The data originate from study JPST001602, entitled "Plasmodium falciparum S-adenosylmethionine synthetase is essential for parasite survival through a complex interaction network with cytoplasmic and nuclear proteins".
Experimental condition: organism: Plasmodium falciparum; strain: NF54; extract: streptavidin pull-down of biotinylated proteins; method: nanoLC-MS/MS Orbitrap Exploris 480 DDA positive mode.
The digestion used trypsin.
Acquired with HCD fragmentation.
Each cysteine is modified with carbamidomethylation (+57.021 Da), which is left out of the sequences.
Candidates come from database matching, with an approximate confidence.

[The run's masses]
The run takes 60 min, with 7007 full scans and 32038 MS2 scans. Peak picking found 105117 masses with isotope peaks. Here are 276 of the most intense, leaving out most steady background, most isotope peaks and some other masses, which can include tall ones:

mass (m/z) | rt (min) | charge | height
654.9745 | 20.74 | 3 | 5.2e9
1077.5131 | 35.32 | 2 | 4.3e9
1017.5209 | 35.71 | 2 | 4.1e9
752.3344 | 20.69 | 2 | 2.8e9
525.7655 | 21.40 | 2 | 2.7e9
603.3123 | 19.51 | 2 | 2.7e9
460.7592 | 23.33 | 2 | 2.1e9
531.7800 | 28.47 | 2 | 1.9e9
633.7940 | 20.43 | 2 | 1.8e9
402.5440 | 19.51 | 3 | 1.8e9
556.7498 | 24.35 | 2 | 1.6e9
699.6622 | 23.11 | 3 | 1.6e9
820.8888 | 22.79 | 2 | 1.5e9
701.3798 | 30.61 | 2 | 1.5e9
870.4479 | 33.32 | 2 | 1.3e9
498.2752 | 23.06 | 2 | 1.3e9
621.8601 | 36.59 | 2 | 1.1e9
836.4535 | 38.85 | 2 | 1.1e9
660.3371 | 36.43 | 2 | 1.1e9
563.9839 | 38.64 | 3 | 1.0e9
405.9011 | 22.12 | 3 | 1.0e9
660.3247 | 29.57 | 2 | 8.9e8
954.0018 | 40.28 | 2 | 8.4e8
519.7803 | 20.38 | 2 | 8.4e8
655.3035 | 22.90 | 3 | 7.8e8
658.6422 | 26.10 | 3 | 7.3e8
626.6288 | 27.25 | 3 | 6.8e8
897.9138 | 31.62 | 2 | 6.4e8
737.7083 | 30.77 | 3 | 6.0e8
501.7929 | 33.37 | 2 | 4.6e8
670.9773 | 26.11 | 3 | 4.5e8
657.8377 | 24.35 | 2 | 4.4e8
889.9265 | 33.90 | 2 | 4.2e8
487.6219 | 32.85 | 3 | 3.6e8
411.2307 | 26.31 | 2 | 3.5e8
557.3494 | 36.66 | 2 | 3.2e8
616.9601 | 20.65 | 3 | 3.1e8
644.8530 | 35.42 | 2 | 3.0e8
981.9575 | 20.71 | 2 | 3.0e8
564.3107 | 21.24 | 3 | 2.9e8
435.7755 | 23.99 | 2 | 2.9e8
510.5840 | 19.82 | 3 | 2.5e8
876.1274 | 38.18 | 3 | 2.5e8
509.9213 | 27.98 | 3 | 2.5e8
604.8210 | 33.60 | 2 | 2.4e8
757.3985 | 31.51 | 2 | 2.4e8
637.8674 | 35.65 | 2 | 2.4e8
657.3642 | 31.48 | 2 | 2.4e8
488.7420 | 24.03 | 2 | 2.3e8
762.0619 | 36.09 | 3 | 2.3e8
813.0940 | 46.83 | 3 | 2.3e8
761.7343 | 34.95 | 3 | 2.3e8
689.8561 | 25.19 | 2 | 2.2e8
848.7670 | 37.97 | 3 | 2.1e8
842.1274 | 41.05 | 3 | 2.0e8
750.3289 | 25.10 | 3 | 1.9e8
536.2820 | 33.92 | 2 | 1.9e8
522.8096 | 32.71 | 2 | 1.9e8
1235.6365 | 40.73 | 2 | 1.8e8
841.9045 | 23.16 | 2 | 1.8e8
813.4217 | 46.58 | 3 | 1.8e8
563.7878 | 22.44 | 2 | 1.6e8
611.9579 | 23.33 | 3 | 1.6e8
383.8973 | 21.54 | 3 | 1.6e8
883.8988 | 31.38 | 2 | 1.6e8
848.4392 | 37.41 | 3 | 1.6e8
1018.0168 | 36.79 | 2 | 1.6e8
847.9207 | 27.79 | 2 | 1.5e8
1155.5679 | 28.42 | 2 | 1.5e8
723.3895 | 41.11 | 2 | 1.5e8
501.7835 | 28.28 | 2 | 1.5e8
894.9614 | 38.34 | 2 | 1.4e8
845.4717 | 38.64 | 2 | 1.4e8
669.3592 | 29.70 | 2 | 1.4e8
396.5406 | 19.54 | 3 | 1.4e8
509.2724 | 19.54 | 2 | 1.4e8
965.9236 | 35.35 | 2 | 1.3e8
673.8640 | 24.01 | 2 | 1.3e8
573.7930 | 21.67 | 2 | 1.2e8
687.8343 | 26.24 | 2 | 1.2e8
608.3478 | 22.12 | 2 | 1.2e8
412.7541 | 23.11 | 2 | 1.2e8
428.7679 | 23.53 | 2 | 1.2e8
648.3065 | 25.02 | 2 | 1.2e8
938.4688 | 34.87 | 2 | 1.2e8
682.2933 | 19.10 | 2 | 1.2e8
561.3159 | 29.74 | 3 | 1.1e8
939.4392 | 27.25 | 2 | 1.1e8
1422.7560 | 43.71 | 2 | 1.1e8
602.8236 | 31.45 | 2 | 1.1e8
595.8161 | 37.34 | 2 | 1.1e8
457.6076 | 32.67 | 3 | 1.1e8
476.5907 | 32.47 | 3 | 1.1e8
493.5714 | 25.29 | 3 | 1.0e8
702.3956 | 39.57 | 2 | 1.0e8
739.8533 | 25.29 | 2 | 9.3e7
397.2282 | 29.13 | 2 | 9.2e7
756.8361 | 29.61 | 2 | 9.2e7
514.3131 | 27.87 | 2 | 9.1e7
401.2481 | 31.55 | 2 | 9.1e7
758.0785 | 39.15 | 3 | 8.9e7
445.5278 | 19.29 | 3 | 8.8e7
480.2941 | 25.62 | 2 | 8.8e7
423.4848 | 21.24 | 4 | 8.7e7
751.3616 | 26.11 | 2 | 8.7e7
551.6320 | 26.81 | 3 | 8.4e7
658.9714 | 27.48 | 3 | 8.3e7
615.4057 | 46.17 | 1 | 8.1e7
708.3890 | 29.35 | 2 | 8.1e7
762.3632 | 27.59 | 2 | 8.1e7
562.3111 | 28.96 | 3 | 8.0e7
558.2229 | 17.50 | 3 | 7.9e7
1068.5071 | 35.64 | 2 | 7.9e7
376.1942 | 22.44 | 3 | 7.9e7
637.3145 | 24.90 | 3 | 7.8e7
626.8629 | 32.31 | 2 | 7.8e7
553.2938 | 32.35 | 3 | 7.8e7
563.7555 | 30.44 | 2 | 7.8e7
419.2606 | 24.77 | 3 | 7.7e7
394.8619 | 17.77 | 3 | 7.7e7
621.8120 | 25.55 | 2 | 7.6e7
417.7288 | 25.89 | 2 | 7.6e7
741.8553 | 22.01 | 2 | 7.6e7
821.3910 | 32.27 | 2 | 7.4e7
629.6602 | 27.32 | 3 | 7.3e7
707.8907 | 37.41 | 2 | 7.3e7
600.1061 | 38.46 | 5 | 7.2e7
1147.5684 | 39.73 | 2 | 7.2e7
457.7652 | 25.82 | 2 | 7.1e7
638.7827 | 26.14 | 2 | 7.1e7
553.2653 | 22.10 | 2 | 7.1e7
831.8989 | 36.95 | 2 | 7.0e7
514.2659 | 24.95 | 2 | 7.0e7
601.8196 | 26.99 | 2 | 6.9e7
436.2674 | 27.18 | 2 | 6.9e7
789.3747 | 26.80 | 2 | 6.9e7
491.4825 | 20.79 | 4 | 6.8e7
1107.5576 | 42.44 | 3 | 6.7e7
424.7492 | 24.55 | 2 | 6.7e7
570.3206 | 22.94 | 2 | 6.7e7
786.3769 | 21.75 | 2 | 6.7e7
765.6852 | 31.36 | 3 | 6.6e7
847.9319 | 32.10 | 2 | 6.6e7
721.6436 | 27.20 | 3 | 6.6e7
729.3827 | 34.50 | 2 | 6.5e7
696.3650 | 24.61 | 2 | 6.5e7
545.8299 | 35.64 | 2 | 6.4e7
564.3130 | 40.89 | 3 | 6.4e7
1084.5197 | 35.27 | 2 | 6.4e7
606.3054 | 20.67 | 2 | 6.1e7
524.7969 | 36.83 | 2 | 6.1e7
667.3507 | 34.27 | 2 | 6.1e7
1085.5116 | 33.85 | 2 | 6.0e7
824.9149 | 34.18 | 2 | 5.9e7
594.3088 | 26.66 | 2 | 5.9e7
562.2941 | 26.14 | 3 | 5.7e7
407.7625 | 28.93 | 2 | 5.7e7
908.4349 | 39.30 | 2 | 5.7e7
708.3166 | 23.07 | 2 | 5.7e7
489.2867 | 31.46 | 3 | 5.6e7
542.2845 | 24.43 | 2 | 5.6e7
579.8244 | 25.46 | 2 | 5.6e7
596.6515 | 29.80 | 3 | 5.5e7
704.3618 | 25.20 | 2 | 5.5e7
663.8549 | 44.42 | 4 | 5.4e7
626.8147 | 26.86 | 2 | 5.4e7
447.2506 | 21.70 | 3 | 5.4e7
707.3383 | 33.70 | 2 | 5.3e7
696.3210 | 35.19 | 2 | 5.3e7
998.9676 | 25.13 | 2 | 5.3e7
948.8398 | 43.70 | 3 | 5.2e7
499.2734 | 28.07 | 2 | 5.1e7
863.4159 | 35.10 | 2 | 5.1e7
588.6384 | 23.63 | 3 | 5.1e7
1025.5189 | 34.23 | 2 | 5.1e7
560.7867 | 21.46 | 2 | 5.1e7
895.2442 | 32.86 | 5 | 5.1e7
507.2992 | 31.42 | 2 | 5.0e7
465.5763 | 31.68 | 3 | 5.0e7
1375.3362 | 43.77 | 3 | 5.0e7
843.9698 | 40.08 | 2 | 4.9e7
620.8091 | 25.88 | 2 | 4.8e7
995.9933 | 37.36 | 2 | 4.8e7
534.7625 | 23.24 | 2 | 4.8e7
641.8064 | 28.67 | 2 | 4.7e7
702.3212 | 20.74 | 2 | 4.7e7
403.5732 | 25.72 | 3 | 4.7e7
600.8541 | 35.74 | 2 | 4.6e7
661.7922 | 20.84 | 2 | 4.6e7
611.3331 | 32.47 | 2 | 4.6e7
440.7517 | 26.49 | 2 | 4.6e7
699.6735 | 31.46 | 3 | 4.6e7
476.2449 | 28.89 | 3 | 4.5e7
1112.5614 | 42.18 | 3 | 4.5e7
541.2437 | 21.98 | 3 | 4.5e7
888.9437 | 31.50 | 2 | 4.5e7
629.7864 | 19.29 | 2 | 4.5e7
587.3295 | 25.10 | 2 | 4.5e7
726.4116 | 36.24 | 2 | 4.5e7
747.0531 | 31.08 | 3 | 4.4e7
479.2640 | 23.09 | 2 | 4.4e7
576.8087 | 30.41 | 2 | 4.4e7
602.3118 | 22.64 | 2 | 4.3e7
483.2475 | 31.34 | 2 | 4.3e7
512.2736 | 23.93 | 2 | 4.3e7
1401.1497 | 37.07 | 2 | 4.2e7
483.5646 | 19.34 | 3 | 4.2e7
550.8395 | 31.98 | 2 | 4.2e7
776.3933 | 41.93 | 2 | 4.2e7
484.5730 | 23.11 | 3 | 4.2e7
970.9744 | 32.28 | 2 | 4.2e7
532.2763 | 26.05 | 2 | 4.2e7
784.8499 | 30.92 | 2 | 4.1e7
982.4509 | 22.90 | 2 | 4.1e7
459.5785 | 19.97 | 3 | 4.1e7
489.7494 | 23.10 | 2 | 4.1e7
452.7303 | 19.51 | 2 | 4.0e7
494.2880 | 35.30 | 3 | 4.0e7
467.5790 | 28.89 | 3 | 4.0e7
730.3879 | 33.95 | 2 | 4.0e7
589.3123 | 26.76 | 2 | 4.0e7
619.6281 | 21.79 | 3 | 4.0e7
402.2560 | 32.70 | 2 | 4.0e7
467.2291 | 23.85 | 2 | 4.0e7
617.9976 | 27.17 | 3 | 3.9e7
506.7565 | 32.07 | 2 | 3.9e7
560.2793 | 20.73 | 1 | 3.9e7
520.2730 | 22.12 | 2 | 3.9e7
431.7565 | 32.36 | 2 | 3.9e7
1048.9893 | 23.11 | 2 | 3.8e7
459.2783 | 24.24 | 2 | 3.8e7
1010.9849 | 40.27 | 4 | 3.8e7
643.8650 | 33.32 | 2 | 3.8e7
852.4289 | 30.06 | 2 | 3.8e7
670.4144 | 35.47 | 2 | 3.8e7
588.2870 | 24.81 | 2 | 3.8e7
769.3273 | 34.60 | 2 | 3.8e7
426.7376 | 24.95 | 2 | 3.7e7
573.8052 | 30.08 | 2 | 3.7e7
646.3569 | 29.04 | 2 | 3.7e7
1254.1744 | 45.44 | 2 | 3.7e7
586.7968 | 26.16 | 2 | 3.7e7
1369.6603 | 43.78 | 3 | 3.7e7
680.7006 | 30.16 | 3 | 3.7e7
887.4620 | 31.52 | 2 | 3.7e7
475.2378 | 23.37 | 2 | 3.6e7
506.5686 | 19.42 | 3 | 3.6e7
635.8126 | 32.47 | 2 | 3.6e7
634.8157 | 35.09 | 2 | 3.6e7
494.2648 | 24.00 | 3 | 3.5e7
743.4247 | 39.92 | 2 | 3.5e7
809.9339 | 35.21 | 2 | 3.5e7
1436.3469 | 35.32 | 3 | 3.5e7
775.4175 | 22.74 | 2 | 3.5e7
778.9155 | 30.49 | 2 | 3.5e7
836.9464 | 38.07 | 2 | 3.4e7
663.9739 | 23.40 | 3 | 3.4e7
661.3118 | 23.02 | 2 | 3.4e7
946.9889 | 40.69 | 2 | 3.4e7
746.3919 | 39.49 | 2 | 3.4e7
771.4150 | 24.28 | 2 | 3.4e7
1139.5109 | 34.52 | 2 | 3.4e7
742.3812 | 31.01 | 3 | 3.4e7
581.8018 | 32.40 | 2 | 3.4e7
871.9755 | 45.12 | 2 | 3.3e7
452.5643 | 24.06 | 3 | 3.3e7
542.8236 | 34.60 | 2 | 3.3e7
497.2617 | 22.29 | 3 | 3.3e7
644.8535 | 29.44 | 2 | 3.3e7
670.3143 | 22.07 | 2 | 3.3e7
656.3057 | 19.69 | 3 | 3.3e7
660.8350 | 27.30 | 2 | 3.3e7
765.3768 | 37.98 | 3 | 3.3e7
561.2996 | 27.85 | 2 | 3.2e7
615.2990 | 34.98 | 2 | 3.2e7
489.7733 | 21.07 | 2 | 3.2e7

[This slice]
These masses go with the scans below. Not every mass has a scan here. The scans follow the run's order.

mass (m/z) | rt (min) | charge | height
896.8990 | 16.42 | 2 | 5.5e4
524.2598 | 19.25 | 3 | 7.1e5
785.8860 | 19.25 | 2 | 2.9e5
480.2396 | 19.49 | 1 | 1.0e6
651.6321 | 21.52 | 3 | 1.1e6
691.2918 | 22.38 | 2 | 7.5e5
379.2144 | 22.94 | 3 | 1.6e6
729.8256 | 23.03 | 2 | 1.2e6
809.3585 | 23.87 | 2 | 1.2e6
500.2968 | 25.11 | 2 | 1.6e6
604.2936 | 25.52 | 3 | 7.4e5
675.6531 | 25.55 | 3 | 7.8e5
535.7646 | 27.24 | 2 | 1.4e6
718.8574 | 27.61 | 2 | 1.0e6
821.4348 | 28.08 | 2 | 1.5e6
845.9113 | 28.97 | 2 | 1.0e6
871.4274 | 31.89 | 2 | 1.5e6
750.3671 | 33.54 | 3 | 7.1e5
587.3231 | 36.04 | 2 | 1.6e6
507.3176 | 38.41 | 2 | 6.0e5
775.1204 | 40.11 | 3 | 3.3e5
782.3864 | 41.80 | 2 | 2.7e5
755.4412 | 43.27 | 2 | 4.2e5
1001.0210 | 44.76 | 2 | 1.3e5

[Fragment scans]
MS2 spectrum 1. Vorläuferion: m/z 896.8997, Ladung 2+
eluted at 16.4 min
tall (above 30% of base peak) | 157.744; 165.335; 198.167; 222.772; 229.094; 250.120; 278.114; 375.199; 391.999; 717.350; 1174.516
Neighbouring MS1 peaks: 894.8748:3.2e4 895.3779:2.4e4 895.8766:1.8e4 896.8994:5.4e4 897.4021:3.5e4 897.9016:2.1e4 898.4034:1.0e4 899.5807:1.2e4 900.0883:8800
Rank 1: NYNNIDNNNDNINNK
Chance of being right: 90%
Identified fragments: 375.20 [y3], 717.35 [y6], 1174.52 [y10], 278.11 [b2], 250.12 [a2], 229.09 [internal-NN]

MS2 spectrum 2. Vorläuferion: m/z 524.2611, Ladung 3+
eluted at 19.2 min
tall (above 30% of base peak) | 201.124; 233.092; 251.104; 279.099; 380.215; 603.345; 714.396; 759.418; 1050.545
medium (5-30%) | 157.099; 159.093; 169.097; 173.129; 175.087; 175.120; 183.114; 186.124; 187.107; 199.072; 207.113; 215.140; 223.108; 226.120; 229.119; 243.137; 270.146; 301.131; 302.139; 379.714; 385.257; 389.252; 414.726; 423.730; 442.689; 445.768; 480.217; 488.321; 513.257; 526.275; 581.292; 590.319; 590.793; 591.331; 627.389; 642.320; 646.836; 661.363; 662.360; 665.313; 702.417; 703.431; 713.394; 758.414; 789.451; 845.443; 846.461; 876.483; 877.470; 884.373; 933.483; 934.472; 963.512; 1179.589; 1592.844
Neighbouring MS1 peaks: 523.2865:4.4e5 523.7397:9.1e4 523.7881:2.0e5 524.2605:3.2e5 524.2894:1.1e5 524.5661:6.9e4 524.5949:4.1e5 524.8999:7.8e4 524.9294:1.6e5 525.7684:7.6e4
Rank 1: YDLESSSSVDVNKK
Chance of being right: 99%
Identified fragments: 389.25 [y3], 488.32 [y4], 603.35 [y5], 702.42 [y6], 789.45 [y7], 876.48 [y8], 963.51 [y9], 1050.55 [y10], 1179.59 [y11], 646.84 [y12²⁺], 279.10 [b2], 581.29 [y11-H2O²⁺], 251.10 [a2]

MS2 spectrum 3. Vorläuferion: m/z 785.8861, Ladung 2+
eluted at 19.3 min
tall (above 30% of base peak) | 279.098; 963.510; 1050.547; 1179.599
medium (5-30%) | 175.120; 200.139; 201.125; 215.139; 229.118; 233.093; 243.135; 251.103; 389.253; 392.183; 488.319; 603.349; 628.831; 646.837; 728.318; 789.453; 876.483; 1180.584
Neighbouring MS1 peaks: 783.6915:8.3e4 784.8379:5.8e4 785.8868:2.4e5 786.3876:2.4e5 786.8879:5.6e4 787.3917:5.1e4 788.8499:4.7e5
Same neutral mass as scan 2, at another charge and at about the same time. Recurring here: scan 2's y4, y5, y7, y8, y9, y10, y11 and y12²⁺.
Rank 1: YDLESSSSVDVNKK
Chance of being right: 99%
Identified fragments: 389.25 [y3], 488.32 [y4], 603.35 [y5], 789.45 [y7], 876.48 [y8], 963.51 [y9], 1050.55 [y10], 1179.60 [y11], 646.84 [y12²⁺], 279.10 [b2], 392.18 [b3], 251.10 [a2], 201.13 [internal-DL-CO], 215.14 [internal-LE-CO], 229.12 [internal-DL], 243.14 [internal-LE]

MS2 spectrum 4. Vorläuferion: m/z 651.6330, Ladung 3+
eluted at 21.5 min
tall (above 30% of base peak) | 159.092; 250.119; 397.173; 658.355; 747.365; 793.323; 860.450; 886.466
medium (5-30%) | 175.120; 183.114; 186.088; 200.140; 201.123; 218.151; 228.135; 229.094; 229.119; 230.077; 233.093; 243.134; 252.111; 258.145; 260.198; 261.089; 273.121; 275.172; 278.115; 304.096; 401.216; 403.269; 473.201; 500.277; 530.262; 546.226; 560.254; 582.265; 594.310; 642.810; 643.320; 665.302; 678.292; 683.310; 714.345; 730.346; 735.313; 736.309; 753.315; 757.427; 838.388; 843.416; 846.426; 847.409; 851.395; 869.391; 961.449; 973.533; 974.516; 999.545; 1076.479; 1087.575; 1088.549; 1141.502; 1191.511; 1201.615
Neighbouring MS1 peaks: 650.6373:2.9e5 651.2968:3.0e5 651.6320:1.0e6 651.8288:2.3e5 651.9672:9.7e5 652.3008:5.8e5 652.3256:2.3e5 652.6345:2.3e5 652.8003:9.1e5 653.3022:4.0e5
Rank 1: NYDNNMNNIINDDKQK
Chance of being right: 99%
Identified fragments: 275.17 [y2], 403.27 [y3], 747.37 [y6], 860.45 [y7], 973.53 [y8], 1087.58 [y9], 1201.62 [y10], 838.39 [y14²⁺], 278.12 [b2], 258.15 [y2-NH3], 843.42 [y7-NH3], 261.09 [b2-NH3], 250.12 [a2], 473.20 [internal-NDDK]

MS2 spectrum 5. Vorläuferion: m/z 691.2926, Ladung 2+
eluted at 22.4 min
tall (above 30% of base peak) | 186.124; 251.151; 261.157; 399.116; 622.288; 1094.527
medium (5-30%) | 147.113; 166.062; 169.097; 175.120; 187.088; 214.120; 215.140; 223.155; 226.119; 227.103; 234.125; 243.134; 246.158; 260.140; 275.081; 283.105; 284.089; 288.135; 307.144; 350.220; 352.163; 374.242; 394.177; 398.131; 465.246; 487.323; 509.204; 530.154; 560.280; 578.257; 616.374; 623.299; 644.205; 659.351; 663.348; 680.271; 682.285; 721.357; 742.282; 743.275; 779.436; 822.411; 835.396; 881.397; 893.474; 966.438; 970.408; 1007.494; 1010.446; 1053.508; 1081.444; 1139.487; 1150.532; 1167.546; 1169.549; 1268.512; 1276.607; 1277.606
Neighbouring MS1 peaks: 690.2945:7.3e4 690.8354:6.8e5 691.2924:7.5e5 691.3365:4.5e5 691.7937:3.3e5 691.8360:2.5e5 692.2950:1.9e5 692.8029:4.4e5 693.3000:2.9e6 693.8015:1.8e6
Rank 1: QGDDMNVLDSCK
Chance of being right: 99%
Identified fragments: 147.11 [y1], 307.14 [y2], 394.18 [y3], 509.20 [y4], 622.29 [y5], 721.36 [y6], 835.40 [y7], 966.44 [y8], 283.11 [b3-H2O], 284.09 [b3-NH3], 398.13 [b4-H2O], 399.12 [b4-NH3], 530.15 [b5-NH3], 644.21 [b6-NH3], 742.28 [b7-H2O], 743.28 [b7-NH3], 682.29 [prec-H2O²⁺]
Probable co-eluting peptide: NVNCNYELINK (2+, m/z 690.84): 214.12 [b2], 261.16 [y2], 374.24 [y3], 487.32 [y4], 779.44 [y6], 893.47 [y7], 1053.51 [y8], 1167.55 [y9]

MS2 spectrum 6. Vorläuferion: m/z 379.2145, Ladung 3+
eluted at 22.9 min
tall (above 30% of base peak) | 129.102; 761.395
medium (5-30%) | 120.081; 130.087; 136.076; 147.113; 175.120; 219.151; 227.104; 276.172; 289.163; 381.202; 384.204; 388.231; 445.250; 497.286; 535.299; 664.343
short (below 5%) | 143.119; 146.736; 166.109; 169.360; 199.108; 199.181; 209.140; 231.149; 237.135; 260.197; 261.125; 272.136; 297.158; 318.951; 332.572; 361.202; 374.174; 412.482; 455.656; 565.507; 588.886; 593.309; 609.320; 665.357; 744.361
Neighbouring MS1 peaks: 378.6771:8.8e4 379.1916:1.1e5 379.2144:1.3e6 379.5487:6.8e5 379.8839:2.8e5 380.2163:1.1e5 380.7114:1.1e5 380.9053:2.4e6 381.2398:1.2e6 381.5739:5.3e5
Rank 1: VFKPEFVNR
Chance of being right: 99%
Identified fragments: 175.12 [y1], 289.16 [y2], 388.23 [y3], 535.30 [y4], 664.34 [y5], 761.40 [y6], 381.20 [y6²⁺], 445.25 [y7²⁺], 272.14 [y2-NH3], 744.36 [y6-NH3], 219.15 [a2], 199.11 [internal-PE-CO], 227.10 [internal-PE], 276.17 [internal-FK], 374.17 [internal-PEF], 120.08 [imm F]

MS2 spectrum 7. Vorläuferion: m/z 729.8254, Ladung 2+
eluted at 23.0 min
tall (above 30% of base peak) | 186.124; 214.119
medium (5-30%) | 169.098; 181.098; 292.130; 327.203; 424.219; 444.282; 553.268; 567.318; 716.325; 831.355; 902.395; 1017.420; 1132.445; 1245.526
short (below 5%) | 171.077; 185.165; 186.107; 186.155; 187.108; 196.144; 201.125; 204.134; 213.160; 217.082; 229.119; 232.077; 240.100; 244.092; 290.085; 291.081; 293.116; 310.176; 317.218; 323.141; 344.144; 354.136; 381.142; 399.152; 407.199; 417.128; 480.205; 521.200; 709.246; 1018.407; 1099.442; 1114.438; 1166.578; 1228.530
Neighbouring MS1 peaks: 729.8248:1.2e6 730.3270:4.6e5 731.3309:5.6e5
Rank 1: NVIDDADYENYK
Chance of being right: 99%
Identified fragments: 310.18 [y2], 424.22 [y3], 553.27 [y4], 716.33 [y5], 831.36 [y6], 902.40 [y7], 1017.42 [y8], 1132.45 [y9], 1245.53 [y10], 214.12 [b2], 327.20 [b3], 407.20 [y3-NH3], 1114.44 [y9-H2O], 1018.41 [b9-NH3], 186.12 [a2], 185.17 [internal-VI-CO], 201.13 [internal-ID-CO], 213.16 [internal-VI], 229.12 [internal-ID], 244.09 [internal-EN], 293.12 [internal-YE], 344.14 [internal-IDD], 417.13 [internal-DDAD]

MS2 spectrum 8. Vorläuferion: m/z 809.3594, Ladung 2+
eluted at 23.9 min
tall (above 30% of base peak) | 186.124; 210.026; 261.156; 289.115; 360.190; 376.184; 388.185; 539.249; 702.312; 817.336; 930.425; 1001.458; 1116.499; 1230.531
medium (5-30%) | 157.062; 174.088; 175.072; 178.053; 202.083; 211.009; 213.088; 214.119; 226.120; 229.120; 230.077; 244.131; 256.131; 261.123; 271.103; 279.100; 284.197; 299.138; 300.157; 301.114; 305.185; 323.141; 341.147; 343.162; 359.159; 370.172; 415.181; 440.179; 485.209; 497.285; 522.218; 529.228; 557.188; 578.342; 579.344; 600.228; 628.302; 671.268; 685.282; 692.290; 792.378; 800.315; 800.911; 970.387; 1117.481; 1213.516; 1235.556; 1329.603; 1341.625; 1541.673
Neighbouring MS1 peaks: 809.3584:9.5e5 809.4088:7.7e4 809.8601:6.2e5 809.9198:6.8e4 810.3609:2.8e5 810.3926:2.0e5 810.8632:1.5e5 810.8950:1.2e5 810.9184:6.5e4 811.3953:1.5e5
Rank 1: SSNVNDALDYYDNK
Chance of being right: 99%
Identified fragments: 261.16 [y2], 376.18 [y3], 539.25 [y4], 702.31 [y5], 817.34 [y6], 930.43 [y7], 1001.46 [y8], 1116.50 [y9], 1230.53 [y10], 1329.60 [y11], 175.07 [b2], 289.12 [b3], 388.19 [b4], 244.13 [y2-NH3], 359.16 [y3-NH3], 522.22 [y4-NH3], 685.28 [y5-NH3], 800.32 [y6-NH3], 1213.52 [y10-NH3], 157.06 [b2-H2O], 271.10 [b3-H2O], 370.17 [b4-H2O], 600.23 [b6-NH3], 671.27 [b7-NH3], 261.12 [a3], 360.19 [a4], 174.09 [internal-SN-CO], 186.12 [internal-NV-CO], 202.08 [internal-SN], 214.12 [internal-NV], 229.12 [internal-LD], 230.08 [internal-ND], 279.10 [internal-DY], 300.16 [internal-DAL], 301.11 [internal-NDA], 415.18 [internal-DALD], 557.19 [internal-DYYD]

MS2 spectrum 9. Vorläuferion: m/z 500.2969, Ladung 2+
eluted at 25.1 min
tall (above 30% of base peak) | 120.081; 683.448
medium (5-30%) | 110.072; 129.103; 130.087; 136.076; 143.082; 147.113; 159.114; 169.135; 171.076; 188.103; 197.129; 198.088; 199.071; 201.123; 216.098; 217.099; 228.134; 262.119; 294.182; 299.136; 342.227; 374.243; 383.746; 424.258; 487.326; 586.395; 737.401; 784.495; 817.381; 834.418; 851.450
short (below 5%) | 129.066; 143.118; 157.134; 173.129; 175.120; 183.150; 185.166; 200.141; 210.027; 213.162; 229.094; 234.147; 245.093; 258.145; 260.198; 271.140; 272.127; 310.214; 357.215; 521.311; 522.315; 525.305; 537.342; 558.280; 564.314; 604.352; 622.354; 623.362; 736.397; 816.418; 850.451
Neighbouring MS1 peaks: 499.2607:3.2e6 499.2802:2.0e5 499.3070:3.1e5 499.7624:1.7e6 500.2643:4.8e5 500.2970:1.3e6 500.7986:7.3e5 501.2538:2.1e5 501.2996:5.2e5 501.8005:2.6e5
Rank 1: NTTPVINLK
Chance of being right: 99%
Identified fragments: 147.11 [y1], 260.20 [y2], 374.24 [y3], 487.33 [y4], 586.40 [y5], 683.45 [y6], 342.23 [y6²⁺], 784.50 [y7], 216.10 [b2], 129.10 [y1-H2O], 130.09 [y1-NH3], 357.22 [y3-NH3], 383.75 [y7-H2O²⁺], 198.09 [b2-H2O], 199.07 [b2-NH3], 299.14 [b3-H2O], 188.10 [a2], 310.21 [internal-PVI], 424.26 [internal-PVIN], 537.34 [internal-PVINL]

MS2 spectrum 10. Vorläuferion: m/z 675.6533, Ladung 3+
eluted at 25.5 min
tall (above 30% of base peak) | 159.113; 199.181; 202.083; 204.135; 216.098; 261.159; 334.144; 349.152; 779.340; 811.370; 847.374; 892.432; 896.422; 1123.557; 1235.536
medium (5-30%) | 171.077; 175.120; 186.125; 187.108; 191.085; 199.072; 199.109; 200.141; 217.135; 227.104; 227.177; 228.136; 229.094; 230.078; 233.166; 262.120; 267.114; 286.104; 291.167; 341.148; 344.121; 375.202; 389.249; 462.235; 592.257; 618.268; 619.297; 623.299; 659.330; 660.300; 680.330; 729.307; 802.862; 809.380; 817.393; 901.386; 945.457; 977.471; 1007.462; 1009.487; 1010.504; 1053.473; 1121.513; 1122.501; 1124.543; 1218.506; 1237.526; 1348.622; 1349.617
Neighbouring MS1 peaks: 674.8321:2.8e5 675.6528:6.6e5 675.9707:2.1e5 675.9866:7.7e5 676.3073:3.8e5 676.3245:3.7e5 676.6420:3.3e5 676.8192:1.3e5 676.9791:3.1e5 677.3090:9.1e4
Rank 1: TNSNFLINNDICDDNKK
Chance of being right: 99%
Identified fragments: 389.25 [y3], 619.30 [y5], 779.34 [y6], 892.43 [y7], 1007.46 [y8], 1235.54 [y10], 618.27 [y10²⁺], 1348.62 [y11], 216.10 [b2], 1218.51 [y10-NH3], 896.42 [y15-H2O²⁺], 199.07 [b2-NH3], 286.10 [b3-NH3], 660.30 [b6-NH3], 344.12 [internal-NND], 349.15 [internal-SNF], 375.20 [internal-NFL], 462.24 [internal-SNFL], 1349.62 [y11+i]

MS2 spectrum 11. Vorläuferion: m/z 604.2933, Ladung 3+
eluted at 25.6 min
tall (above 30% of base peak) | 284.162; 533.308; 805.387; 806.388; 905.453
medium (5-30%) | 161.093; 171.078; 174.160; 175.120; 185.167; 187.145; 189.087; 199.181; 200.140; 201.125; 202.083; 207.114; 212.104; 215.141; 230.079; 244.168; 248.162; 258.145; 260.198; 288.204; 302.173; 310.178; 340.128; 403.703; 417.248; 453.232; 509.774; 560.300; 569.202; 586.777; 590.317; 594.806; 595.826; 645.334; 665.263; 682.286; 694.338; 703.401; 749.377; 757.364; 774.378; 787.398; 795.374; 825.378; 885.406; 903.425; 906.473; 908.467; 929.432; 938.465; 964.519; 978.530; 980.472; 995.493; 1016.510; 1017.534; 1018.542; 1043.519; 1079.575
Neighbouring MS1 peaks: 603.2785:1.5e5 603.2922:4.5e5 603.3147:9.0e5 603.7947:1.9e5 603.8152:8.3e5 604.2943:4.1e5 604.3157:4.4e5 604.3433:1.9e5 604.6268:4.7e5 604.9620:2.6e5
Rank 1: NSDDHLLIEENNELR
Chance of being right: 99%
Identified fragments: 175.12 [y1], 288.20 [y2], 417.25 [y3], 645.33 [y5], 774.38 [y6], 903.43 [y7], 1016.51 [y8], 805.39 [y13²⁺], 202.08 [b2], 569.20 [b5], 682.29 [b6], 795.37 [b7], 885.41 [y7-H2O], 665.26 [b6-NH3]

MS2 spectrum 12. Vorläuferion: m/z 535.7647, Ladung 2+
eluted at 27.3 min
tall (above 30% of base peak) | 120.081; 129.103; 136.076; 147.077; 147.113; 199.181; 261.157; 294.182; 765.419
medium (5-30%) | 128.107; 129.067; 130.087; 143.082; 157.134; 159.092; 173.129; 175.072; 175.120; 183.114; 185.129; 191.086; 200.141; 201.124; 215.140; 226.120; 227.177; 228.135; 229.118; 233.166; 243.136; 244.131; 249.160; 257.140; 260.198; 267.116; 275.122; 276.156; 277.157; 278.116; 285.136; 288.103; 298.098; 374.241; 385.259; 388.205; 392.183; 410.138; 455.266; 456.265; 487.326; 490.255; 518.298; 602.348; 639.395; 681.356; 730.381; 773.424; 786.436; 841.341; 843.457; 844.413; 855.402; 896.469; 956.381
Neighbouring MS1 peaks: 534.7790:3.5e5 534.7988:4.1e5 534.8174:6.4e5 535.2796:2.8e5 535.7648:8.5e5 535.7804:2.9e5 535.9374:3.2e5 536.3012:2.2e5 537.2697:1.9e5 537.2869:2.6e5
Rank 1: SSMYDLINK
Chance of being right: 99%
Identified fragments: 147.11 [y1], 261.16 [y2], 374.24 [y3], 487.33 [y4], 602.35 [y5], 765.42 [y6], 896.47 [y7], 175.07 [b2], 129.10 [y1-H2O], 130.09 [y1-NH3], 244.13 [y2-NH3], 288.10 [b3-H2O], 147.08 [a2], 278.12 [a3], 392.18 [internal-YDL], 410.14 [internal-MYD], 136.08 [imm Y]

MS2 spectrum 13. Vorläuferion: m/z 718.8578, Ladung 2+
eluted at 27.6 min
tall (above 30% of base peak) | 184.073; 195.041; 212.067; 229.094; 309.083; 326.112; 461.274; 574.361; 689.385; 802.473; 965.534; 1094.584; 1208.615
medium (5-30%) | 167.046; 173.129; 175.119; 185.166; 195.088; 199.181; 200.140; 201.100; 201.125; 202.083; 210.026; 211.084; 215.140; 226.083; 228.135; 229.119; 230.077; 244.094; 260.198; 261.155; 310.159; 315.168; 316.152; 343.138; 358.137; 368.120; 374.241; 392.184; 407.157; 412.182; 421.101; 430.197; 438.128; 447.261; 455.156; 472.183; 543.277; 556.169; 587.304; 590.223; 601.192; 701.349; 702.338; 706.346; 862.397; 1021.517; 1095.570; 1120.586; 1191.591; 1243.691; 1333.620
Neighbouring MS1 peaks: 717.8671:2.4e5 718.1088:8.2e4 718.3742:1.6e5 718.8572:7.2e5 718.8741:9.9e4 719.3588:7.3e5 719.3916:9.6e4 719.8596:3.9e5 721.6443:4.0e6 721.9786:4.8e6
Rank 1: NNNEYIDISNIK
Chance of being right: 99%
Identified fragments: 260.20 [y2], 374.24 [y3], 461.27 [y4], 574.36 [y5], 689.39 [y6], 802.47 [y7], 965.53 [y8], 1094.58 [y9], 1208.62 [y10], 229.09 [b2], 343.14 [b3], 472.18 [b4], 1191.59 [y10-NH3], 211.08 [b2-H2O], 212.07 [b2-NH3], 326.11 [b3-NH3], 455.16 [b4-NH3], 201.10 [a2], 173.13 [internal-IS-CO], 184.07 [internal-SN-H2O], 200.14 [internal-NI-CO], 201.13 [internal-IS], 202.08 [internal-SN], 226.08 [internal-NE-H2O], 228.14 [internal-NI], 229.12 [internal-ID], 244.09 [internal-NE], 315.17 [internal-ISN], 316.15 [internal-DIS], 358.14 [internal-NNE], 392.18 [internal-YID], 407.16 [internal-NEY], 430.20 [internal-DISN]

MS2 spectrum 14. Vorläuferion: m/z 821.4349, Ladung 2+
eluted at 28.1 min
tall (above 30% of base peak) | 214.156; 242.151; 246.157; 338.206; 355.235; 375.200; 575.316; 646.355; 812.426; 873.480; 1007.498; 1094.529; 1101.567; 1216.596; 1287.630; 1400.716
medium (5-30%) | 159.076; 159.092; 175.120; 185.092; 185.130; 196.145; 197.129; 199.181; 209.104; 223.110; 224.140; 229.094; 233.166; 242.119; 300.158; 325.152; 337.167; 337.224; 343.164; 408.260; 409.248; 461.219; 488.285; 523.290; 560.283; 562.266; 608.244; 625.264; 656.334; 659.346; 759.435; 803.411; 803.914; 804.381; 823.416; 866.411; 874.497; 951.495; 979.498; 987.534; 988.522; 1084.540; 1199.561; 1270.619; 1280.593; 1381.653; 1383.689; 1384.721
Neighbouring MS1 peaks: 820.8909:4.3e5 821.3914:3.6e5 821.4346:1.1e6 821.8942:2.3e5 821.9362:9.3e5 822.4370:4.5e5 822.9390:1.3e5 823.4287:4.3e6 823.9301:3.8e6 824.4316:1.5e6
Rank 1: QLLADNNNIASIEAR
Chance of being right: 99%
Identified fragments: 175.12 [y1], 246.16 [y2], 375.20 [y3], 488.29 [y4], 575.32 [y5], 646.36 [y6], 759.44 [y7], 873.48 [y8], 987.53 [y9], 1101.57 [y10], 1216.60 [y11], 1287.63 [y12], 1400.72 [y13], 242.15 [b2], 355.24 [b3], 1084.54 [y10-NH3], 1199.56 [y11-NH3], 1383.69 [y13-NH3], 224.14 [b2-H2O], 337.22 [b3-H2O], 338.21 [b3-NH3], 408.26 [b4-H2O], 409.25 [b4-NH3], 523.29 [b5-H2O], 866.41 [b8-NH3], 214.16 [a2], 812.43 [prec-H2O²⁺], 159.08 [internal-AS], 185.13 [internal-LA], 229.09 [internal-NN], 300.16 [internal-LAD]

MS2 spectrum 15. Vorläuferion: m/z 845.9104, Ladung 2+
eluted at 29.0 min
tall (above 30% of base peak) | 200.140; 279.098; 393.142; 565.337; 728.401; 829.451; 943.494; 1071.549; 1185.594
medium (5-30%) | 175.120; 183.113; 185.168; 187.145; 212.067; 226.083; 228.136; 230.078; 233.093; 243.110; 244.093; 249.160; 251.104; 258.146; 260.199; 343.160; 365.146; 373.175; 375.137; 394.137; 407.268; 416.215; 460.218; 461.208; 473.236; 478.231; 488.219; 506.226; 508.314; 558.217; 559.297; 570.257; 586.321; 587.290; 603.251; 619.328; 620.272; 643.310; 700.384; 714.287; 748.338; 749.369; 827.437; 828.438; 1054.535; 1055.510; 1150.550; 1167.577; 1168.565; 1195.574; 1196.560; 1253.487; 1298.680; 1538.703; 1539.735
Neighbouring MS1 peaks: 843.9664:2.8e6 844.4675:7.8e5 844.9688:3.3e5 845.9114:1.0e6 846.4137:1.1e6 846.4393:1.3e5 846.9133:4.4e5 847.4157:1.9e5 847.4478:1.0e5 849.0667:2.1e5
Rank 1: YDNINQNTYGTFLK
Chance of being right: 99%
Identified fragments: 260.20 [y2], 407.27 [y3], 508.31 [y4], 565.34 [y5], 728.40 [y6], 829.45 [y7], 943.49 [y8], 1071.55 [y9], 1185.59 [y10], 1298.68 [y11], 279.10 [b2], 393.14 [b3], 506.23 [b4], 620.27 [b5], 748.34 [b6], 1054.54 [y9-NH3], 1167.58 [y10-H2O], 1168.57 [y10-NH3], 375.14 [b3-H2O], 488.22 [b4-H2O], 603.25 [b5-NH3], 251.10 [a2], 365.15 [a3], 478.23 [a4], 200.14 [internal-NI-CO], 228.14 [internal-NI], 230.08 [internal-DN], 243.11 [internal-NQ]

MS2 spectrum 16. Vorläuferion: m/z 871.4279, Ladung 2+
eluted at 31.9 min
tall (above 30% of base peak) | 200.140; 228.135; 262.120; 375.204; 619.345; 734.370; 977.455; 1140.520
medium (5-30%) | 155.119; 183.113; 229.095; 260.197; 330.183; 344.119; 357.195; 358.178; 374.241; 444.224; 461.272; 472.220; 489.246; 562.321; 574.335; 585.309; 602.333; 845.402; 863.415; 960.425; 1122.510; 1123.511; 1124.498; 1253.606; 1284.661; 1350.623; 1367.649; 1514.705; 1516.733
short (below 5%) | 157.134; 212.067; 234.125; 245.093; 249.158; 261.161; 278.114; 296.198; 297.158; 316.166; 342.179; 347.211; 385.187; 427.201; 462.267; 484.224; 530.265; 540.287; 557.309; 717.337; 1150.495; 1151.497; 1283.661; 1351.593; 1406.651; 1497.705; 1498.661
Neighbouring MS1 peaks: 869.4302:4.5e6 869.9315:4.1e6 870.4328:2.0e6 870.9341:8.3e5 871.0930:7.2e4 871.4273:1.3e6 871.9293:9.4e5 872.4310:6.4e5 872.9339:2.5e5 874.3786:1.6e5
Rank 1: NLFNIYNEN[+0.9840]GTSNIK
Chance of being right: 99%
Identified fragments: 260.20 [y2], 374.24 [y3], 461.27 [y4], 562.32 [y5], 619.35 [y6], 734.37 [y7], 863.42 [y8], 977.46 [y9], 1140.52 [y10], 1253.61 [y11], 1367.65 [y12], 1514.71 [y13], 228.14 [b2], 375.20 [b3], 489.25 [b4], 602.33 [b5], 1123.51 [b9], 717.34 [y7-NH3], 845.40 [y8-H2O], 960.43 [y9-NH3], 1122.51 [y10-H2O], 1497.71 [y13-NH3], 357.20 [b3-H2O], 358.18 [b3-NH3], 472.22 [b4-NH3], 585.31 [b5-NH3], 1351.59 [b12-NH3], 200.14 [a2], 347.21 [a3], 574.34 [a5], 234.13 [internal-FN-CO], 261.16 [internal-LF], 262.12 [internal-FN], 278.11 [internal-YN]

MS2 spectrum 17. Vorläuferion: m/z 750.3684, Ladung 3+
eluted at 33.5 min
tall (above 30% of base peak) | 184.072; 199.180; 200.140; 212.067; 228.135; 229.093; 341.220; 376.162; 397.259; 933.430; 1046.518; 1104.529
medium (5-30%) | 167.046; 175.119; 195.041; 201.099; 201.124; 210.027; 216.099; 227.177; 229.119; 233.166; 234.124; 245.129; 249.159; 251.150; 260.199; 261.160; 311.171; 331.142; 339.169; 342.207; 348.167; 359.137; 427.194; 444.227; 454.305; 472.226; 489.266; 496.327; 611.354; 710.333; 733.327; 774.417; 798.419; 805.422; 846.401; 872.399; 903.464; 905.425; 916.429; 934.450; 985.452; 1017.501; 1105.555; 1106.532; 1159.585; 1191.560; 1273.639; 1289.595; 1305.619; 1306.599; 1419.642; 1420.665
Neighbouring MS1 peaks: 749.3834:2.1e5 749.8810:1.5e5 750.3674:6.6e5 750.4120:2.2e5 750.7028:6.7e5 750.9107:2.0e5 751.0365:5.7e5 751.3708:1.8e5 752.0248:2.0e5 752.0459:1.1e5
Rank 1: NNFLLDINNSSNEYDVHLK
Chance of being right: 99%
Identified fragments: 260.20 [y2], 397.26 [y3], 496.33 [y4], 611.35 [y5], 774.42 [y6], 903.46 [y7], 1017.50 [y8], 1104.53 [y9], 1191.56 [y10], 1305.62 [y11], 1419.64 [y12], 710.33 [y12²⁺], 229.09 [b2], 376.16 [b3], 872.40 [y15-NH3²⁺], 212.07 [b2-NH3], 359.14 [b3-NH3], 472.23 [b4-NH3], 201.10 [a2], 348.17 [a3], 199.18 [internal-LL-CO], 200.14 [internal-IN-CO], 201.12 [internal-LD-CO], 227.18 [internal-LL], 228.14 [internal-IN], 229.12 [internal-LD], 233.17 [internal-FL-CO], 251.15 [internal-HL], 261.16 [internal-FL], 342.21 [internal-LLD]

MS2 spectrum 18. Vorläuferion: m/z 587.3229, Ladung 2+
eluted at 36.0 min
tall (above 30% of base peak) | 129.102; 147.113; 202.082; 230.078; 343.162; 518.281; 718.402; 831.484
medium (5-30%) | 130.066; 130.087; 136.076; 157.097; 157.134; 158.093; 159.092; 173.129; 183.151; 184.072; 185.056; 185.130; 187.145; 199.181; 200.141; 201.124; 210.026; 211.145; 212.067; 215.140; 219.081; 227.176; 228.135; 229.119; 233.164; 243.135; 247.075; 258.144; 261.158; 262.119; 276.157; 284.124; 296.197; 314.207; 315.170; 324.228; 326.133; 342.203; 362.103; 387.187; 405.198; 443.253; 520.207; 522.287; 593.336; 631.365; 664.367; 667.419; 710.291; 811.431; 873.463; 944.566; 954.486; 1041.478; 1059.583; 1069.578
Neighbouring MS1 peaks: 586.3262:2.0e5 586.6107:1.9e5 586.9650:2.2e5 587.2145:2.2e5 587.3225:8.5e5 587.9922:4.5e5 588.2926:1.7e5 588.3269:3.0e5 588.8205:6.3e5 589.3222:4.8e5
Rank 1: NDLLSIIEEK
Chance of being right: 99%
Identified fragments: 147.11 [y1], 276.16 [y2], 405.20 [y3], 518.28 [y4], 631.37 [y5], 718.40 [y6], 831.48 [y7], 944.57 [y8], 1059.58 [y9], 230.08 [b2], 343.16 [b3], 129.10 [y1-H2O], 130.09 [y1-NH3], 258.14 [y2-H2O], 387.19 [y3-H2O], 212.07 [b2-H2O], 326.13 [b3-NH3], 202.08 [a2], 315.17 [a3], 173.13 [internal-LS-CO], 199.18 [internal-LL-CO], 201.12 [internal-LS], 215.14 [internal-IE-CO], 227.18 [internal-LL], 229.12 [internal-DL], 243.14 [internal-IE], 296.20 [internal-LLS-H2O], 314.21 [internal-LLS], 342.20 [internal-DLL], 443.25 [internal-SIIE]

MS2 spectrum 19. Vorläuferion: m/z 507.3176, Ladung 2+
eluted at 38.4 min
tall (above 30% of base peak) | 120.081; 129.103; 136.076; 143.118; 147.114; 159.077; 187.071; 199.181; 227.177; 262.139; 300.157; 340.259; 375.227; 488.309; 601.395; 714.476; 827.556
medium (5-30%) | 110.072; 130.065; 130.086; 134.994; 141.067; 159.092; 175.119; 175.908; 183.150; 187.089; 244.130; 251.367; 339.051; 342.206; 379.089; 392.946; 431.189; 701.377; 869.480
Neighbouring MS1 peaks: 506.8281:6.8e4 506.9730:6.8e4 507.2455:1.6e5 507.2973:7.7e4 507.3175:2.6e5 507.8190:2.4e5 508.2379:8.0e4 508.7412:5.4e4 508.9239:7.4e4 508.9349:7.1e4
Rank 1: DALLIILDK
Chance of being right: 99%
Identified fragments: 147.11 [y1], 262.14 [y2], 375.23 [y3], 488.31 [y4], 601.40 [y5], 714.48 [y6], 827.56 [y7], 187.07 [b2], 300.16 [b3], 129.10 [y1-H2O], 130.09 [y1-NH3], 244.13 [y2-H2O], 159.08 [a2], 199.18 [internal-LL-CO], 227.18 [internal-LL], 340.26 [internal-LLI]

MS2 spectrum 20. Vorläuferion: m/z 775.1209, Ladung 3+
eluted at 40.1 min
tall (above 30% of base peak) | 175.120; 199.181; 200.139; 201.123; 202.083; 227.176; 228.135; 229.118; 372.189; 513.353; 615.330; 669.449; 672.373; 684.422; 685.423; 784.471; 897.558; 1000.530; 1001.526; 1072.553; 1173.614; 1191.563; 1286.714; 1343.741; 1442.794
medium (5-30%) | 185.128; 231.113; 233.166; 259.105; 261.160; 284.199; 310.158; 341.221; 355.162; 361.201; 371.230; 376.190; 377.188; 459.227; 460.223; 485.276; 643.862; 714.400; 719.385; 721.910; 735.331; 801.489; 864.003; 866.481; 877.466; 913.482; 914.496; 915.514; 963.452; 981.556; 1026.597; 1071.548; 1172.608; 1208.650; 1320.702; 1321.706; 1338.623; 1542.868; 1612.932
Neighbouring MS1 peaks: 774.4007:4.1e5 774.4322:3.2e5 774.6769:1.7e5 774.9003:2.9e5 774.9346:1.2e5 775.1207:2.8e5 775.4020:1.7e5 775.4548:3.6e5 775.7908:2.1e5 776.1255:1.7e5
Rank 1: ILNSGLLAVVGPYEIN[+0.9840]GVPLKR
Chance of being right: 99%
Identified fragments: 175.12 [y1], 513.35 [y4], 669.45 [y6], 784.47 [y7], 897.56 [y8], 1026.60 [y9], 1286.71 [y11], 643.86 [y11²⁺], 1343.74 [y12], 672.37 [y12²⁺], 1442.79 [y13], 721.91 [y13²⁺], 1612.93 [y15], 227.18 [b2], 341.22 [b3], 485.28 [b5], 200.14 [y3-NH3²⁺], 199.18 [a2], 259.11 [internal-NSG], 284.20 [internal-GLL], 371.23 [internal-SGLL], 372.19 [internal-LNSG]

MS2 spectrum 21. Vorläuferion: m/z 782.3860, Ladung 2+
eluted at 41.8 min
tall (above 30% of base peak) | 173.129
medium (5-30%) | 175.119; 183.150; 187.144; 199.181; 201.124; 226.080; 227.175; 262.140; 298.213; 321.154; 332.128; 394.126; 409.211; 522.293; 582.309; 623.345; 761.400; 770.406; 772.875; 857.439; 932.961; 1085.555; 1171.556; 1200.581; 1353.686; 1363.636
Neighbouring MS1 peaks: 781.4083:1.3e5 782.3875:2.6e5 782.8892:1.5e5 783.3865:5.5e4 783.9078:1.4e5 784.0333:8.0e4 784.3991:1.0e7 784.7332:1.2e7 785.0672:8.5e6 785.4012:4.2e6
Rank 1: SIYDDISFTLFDK
Chance of being right: 99%
Identified fragments: 262.14 [y2], 409.21 [y3], 522.29 [y4], 623.35 [y5], 770.41 [y6], 857.44 [y7], 1085.56 [y9], 1200.58 [y10], 1363.64 [y11], 201.12 [b2], 173.13 [a2], 394.13 [internal-YDD]

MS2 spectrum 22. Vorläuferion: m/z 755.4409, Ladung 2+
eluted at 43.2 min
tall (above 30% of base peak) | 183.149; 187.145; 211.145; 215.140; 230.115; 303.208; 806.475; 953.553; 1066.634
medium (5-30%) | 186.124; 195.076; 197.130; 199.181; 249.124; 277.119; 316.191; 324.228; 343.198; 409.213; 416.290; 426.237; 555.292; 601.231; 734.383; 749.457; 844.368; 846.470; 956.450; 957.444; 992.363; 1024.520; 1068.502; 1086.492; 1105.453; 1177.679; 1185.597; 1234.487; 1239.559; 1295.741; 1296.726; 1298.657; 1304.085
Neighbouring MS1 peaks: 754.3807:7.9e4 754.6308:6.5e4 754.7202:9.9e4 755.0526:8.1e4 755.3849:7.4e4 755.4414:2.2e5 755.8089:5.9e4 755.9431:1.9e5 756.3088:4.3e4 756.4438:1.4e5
Rank 1: TITQLFGGYLLGVK
Chance of being right: 99%
Identified fragments: 303.21 [y3], 416.29 [y4], 749.46 [y7], 806.48 [y8], 953.55 [y9], 1066.63 [y10], 1295.74 [y12], 215.14 [b2], 316.19 [b3], 1177.68 [y11-NH3], 197.13 [b2-H2O], 426.24 [b4-H2O], 187.15 [a2], 230.12 [internal-TQ], 343.20 [internal-ITQ]

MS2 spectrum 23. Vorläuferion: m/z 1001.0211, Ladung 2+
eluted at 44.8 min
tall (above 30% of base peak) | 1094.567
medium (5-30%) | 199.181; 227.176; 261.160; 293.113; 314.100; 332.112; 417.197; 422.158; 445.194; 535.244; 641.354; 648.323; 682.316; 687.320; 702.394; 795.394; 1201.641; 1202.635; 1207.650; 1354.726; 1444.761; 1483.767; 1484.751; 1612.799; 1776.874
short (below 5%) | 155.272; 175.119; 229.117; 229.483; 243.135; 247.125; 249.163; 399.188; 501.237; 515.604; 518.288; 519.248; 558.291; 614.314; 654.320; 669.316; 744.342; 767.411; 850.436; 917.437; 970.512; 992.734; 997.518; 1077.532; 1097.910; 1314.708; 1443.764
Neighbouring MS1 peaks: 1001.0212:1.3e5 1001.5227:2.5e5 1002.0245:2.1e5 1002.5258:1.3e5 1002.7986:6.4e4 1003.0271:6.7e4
Rank 1: ESDIIEIGVEDVALLEEK
Chance of being right: 90%
Identified fragments: 518.29 [y4], 702.39 [y6], 1201.64 [y11], 1314.71 [y12], 1443.76 [y13], 332.11 [b3], 445.19 [b4], 687.32 [b6], 1483.77 [b14], 314.10 [b3-H2O], 669.32 [b6-H2O], 417.20 [a4], 1202.64 [y11+i], 1444.76 [y13+i]

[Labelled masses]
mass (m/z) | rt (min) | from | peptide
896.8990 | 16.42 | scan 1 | NYNNIDNNNDNINNK
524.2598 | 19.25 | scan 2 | YDLESSSSVDVNKK
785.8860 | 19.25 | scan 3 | YDLESSSSVDVNKK
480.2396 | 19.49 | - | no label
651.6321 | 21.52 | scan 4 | NYDNNMNNIINDDKQK
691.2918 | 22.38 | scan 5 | QGDDMNVLDSCK
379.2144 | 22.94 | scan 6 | VFKPEFVNR
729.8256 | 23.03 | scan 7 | NVIDDADYENYK
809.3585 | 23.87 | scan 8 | SSNVNDALDYYDNK
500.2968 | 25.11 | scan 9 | NTTPVINLK
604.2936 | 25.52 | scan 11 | NSDDHLLIEENNELR
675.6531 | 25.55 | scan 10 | TNSNFLINNDICDDNKK
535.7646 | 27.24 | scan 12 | SSMYDLINK
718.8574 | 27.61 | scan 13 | NNNEYIDISNIK
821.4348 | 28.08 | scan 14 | QLLADNNNIASIEAR
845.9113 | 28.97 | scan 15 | YDNINQNTYGTFLK
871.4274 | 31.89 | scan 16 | NLFNIYNEN[+0.9840]GTSNIK
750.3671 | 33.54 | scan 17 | NNFLLDINNSSNEYDVHLK
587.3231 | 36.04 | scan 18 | NDLLSIIEEK
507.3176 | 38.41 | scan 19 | DALLIILDK
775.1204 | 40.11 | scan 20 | ILNSGLLAVVGPYEIN[+0.9840]GVPLKR
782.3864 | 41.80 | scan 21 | SIYDDISFTLFDK
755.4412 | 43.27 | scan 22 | TITQLFGGYLLGVK
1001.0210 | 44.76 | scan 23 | ESDIIEIGVEDVALLEEK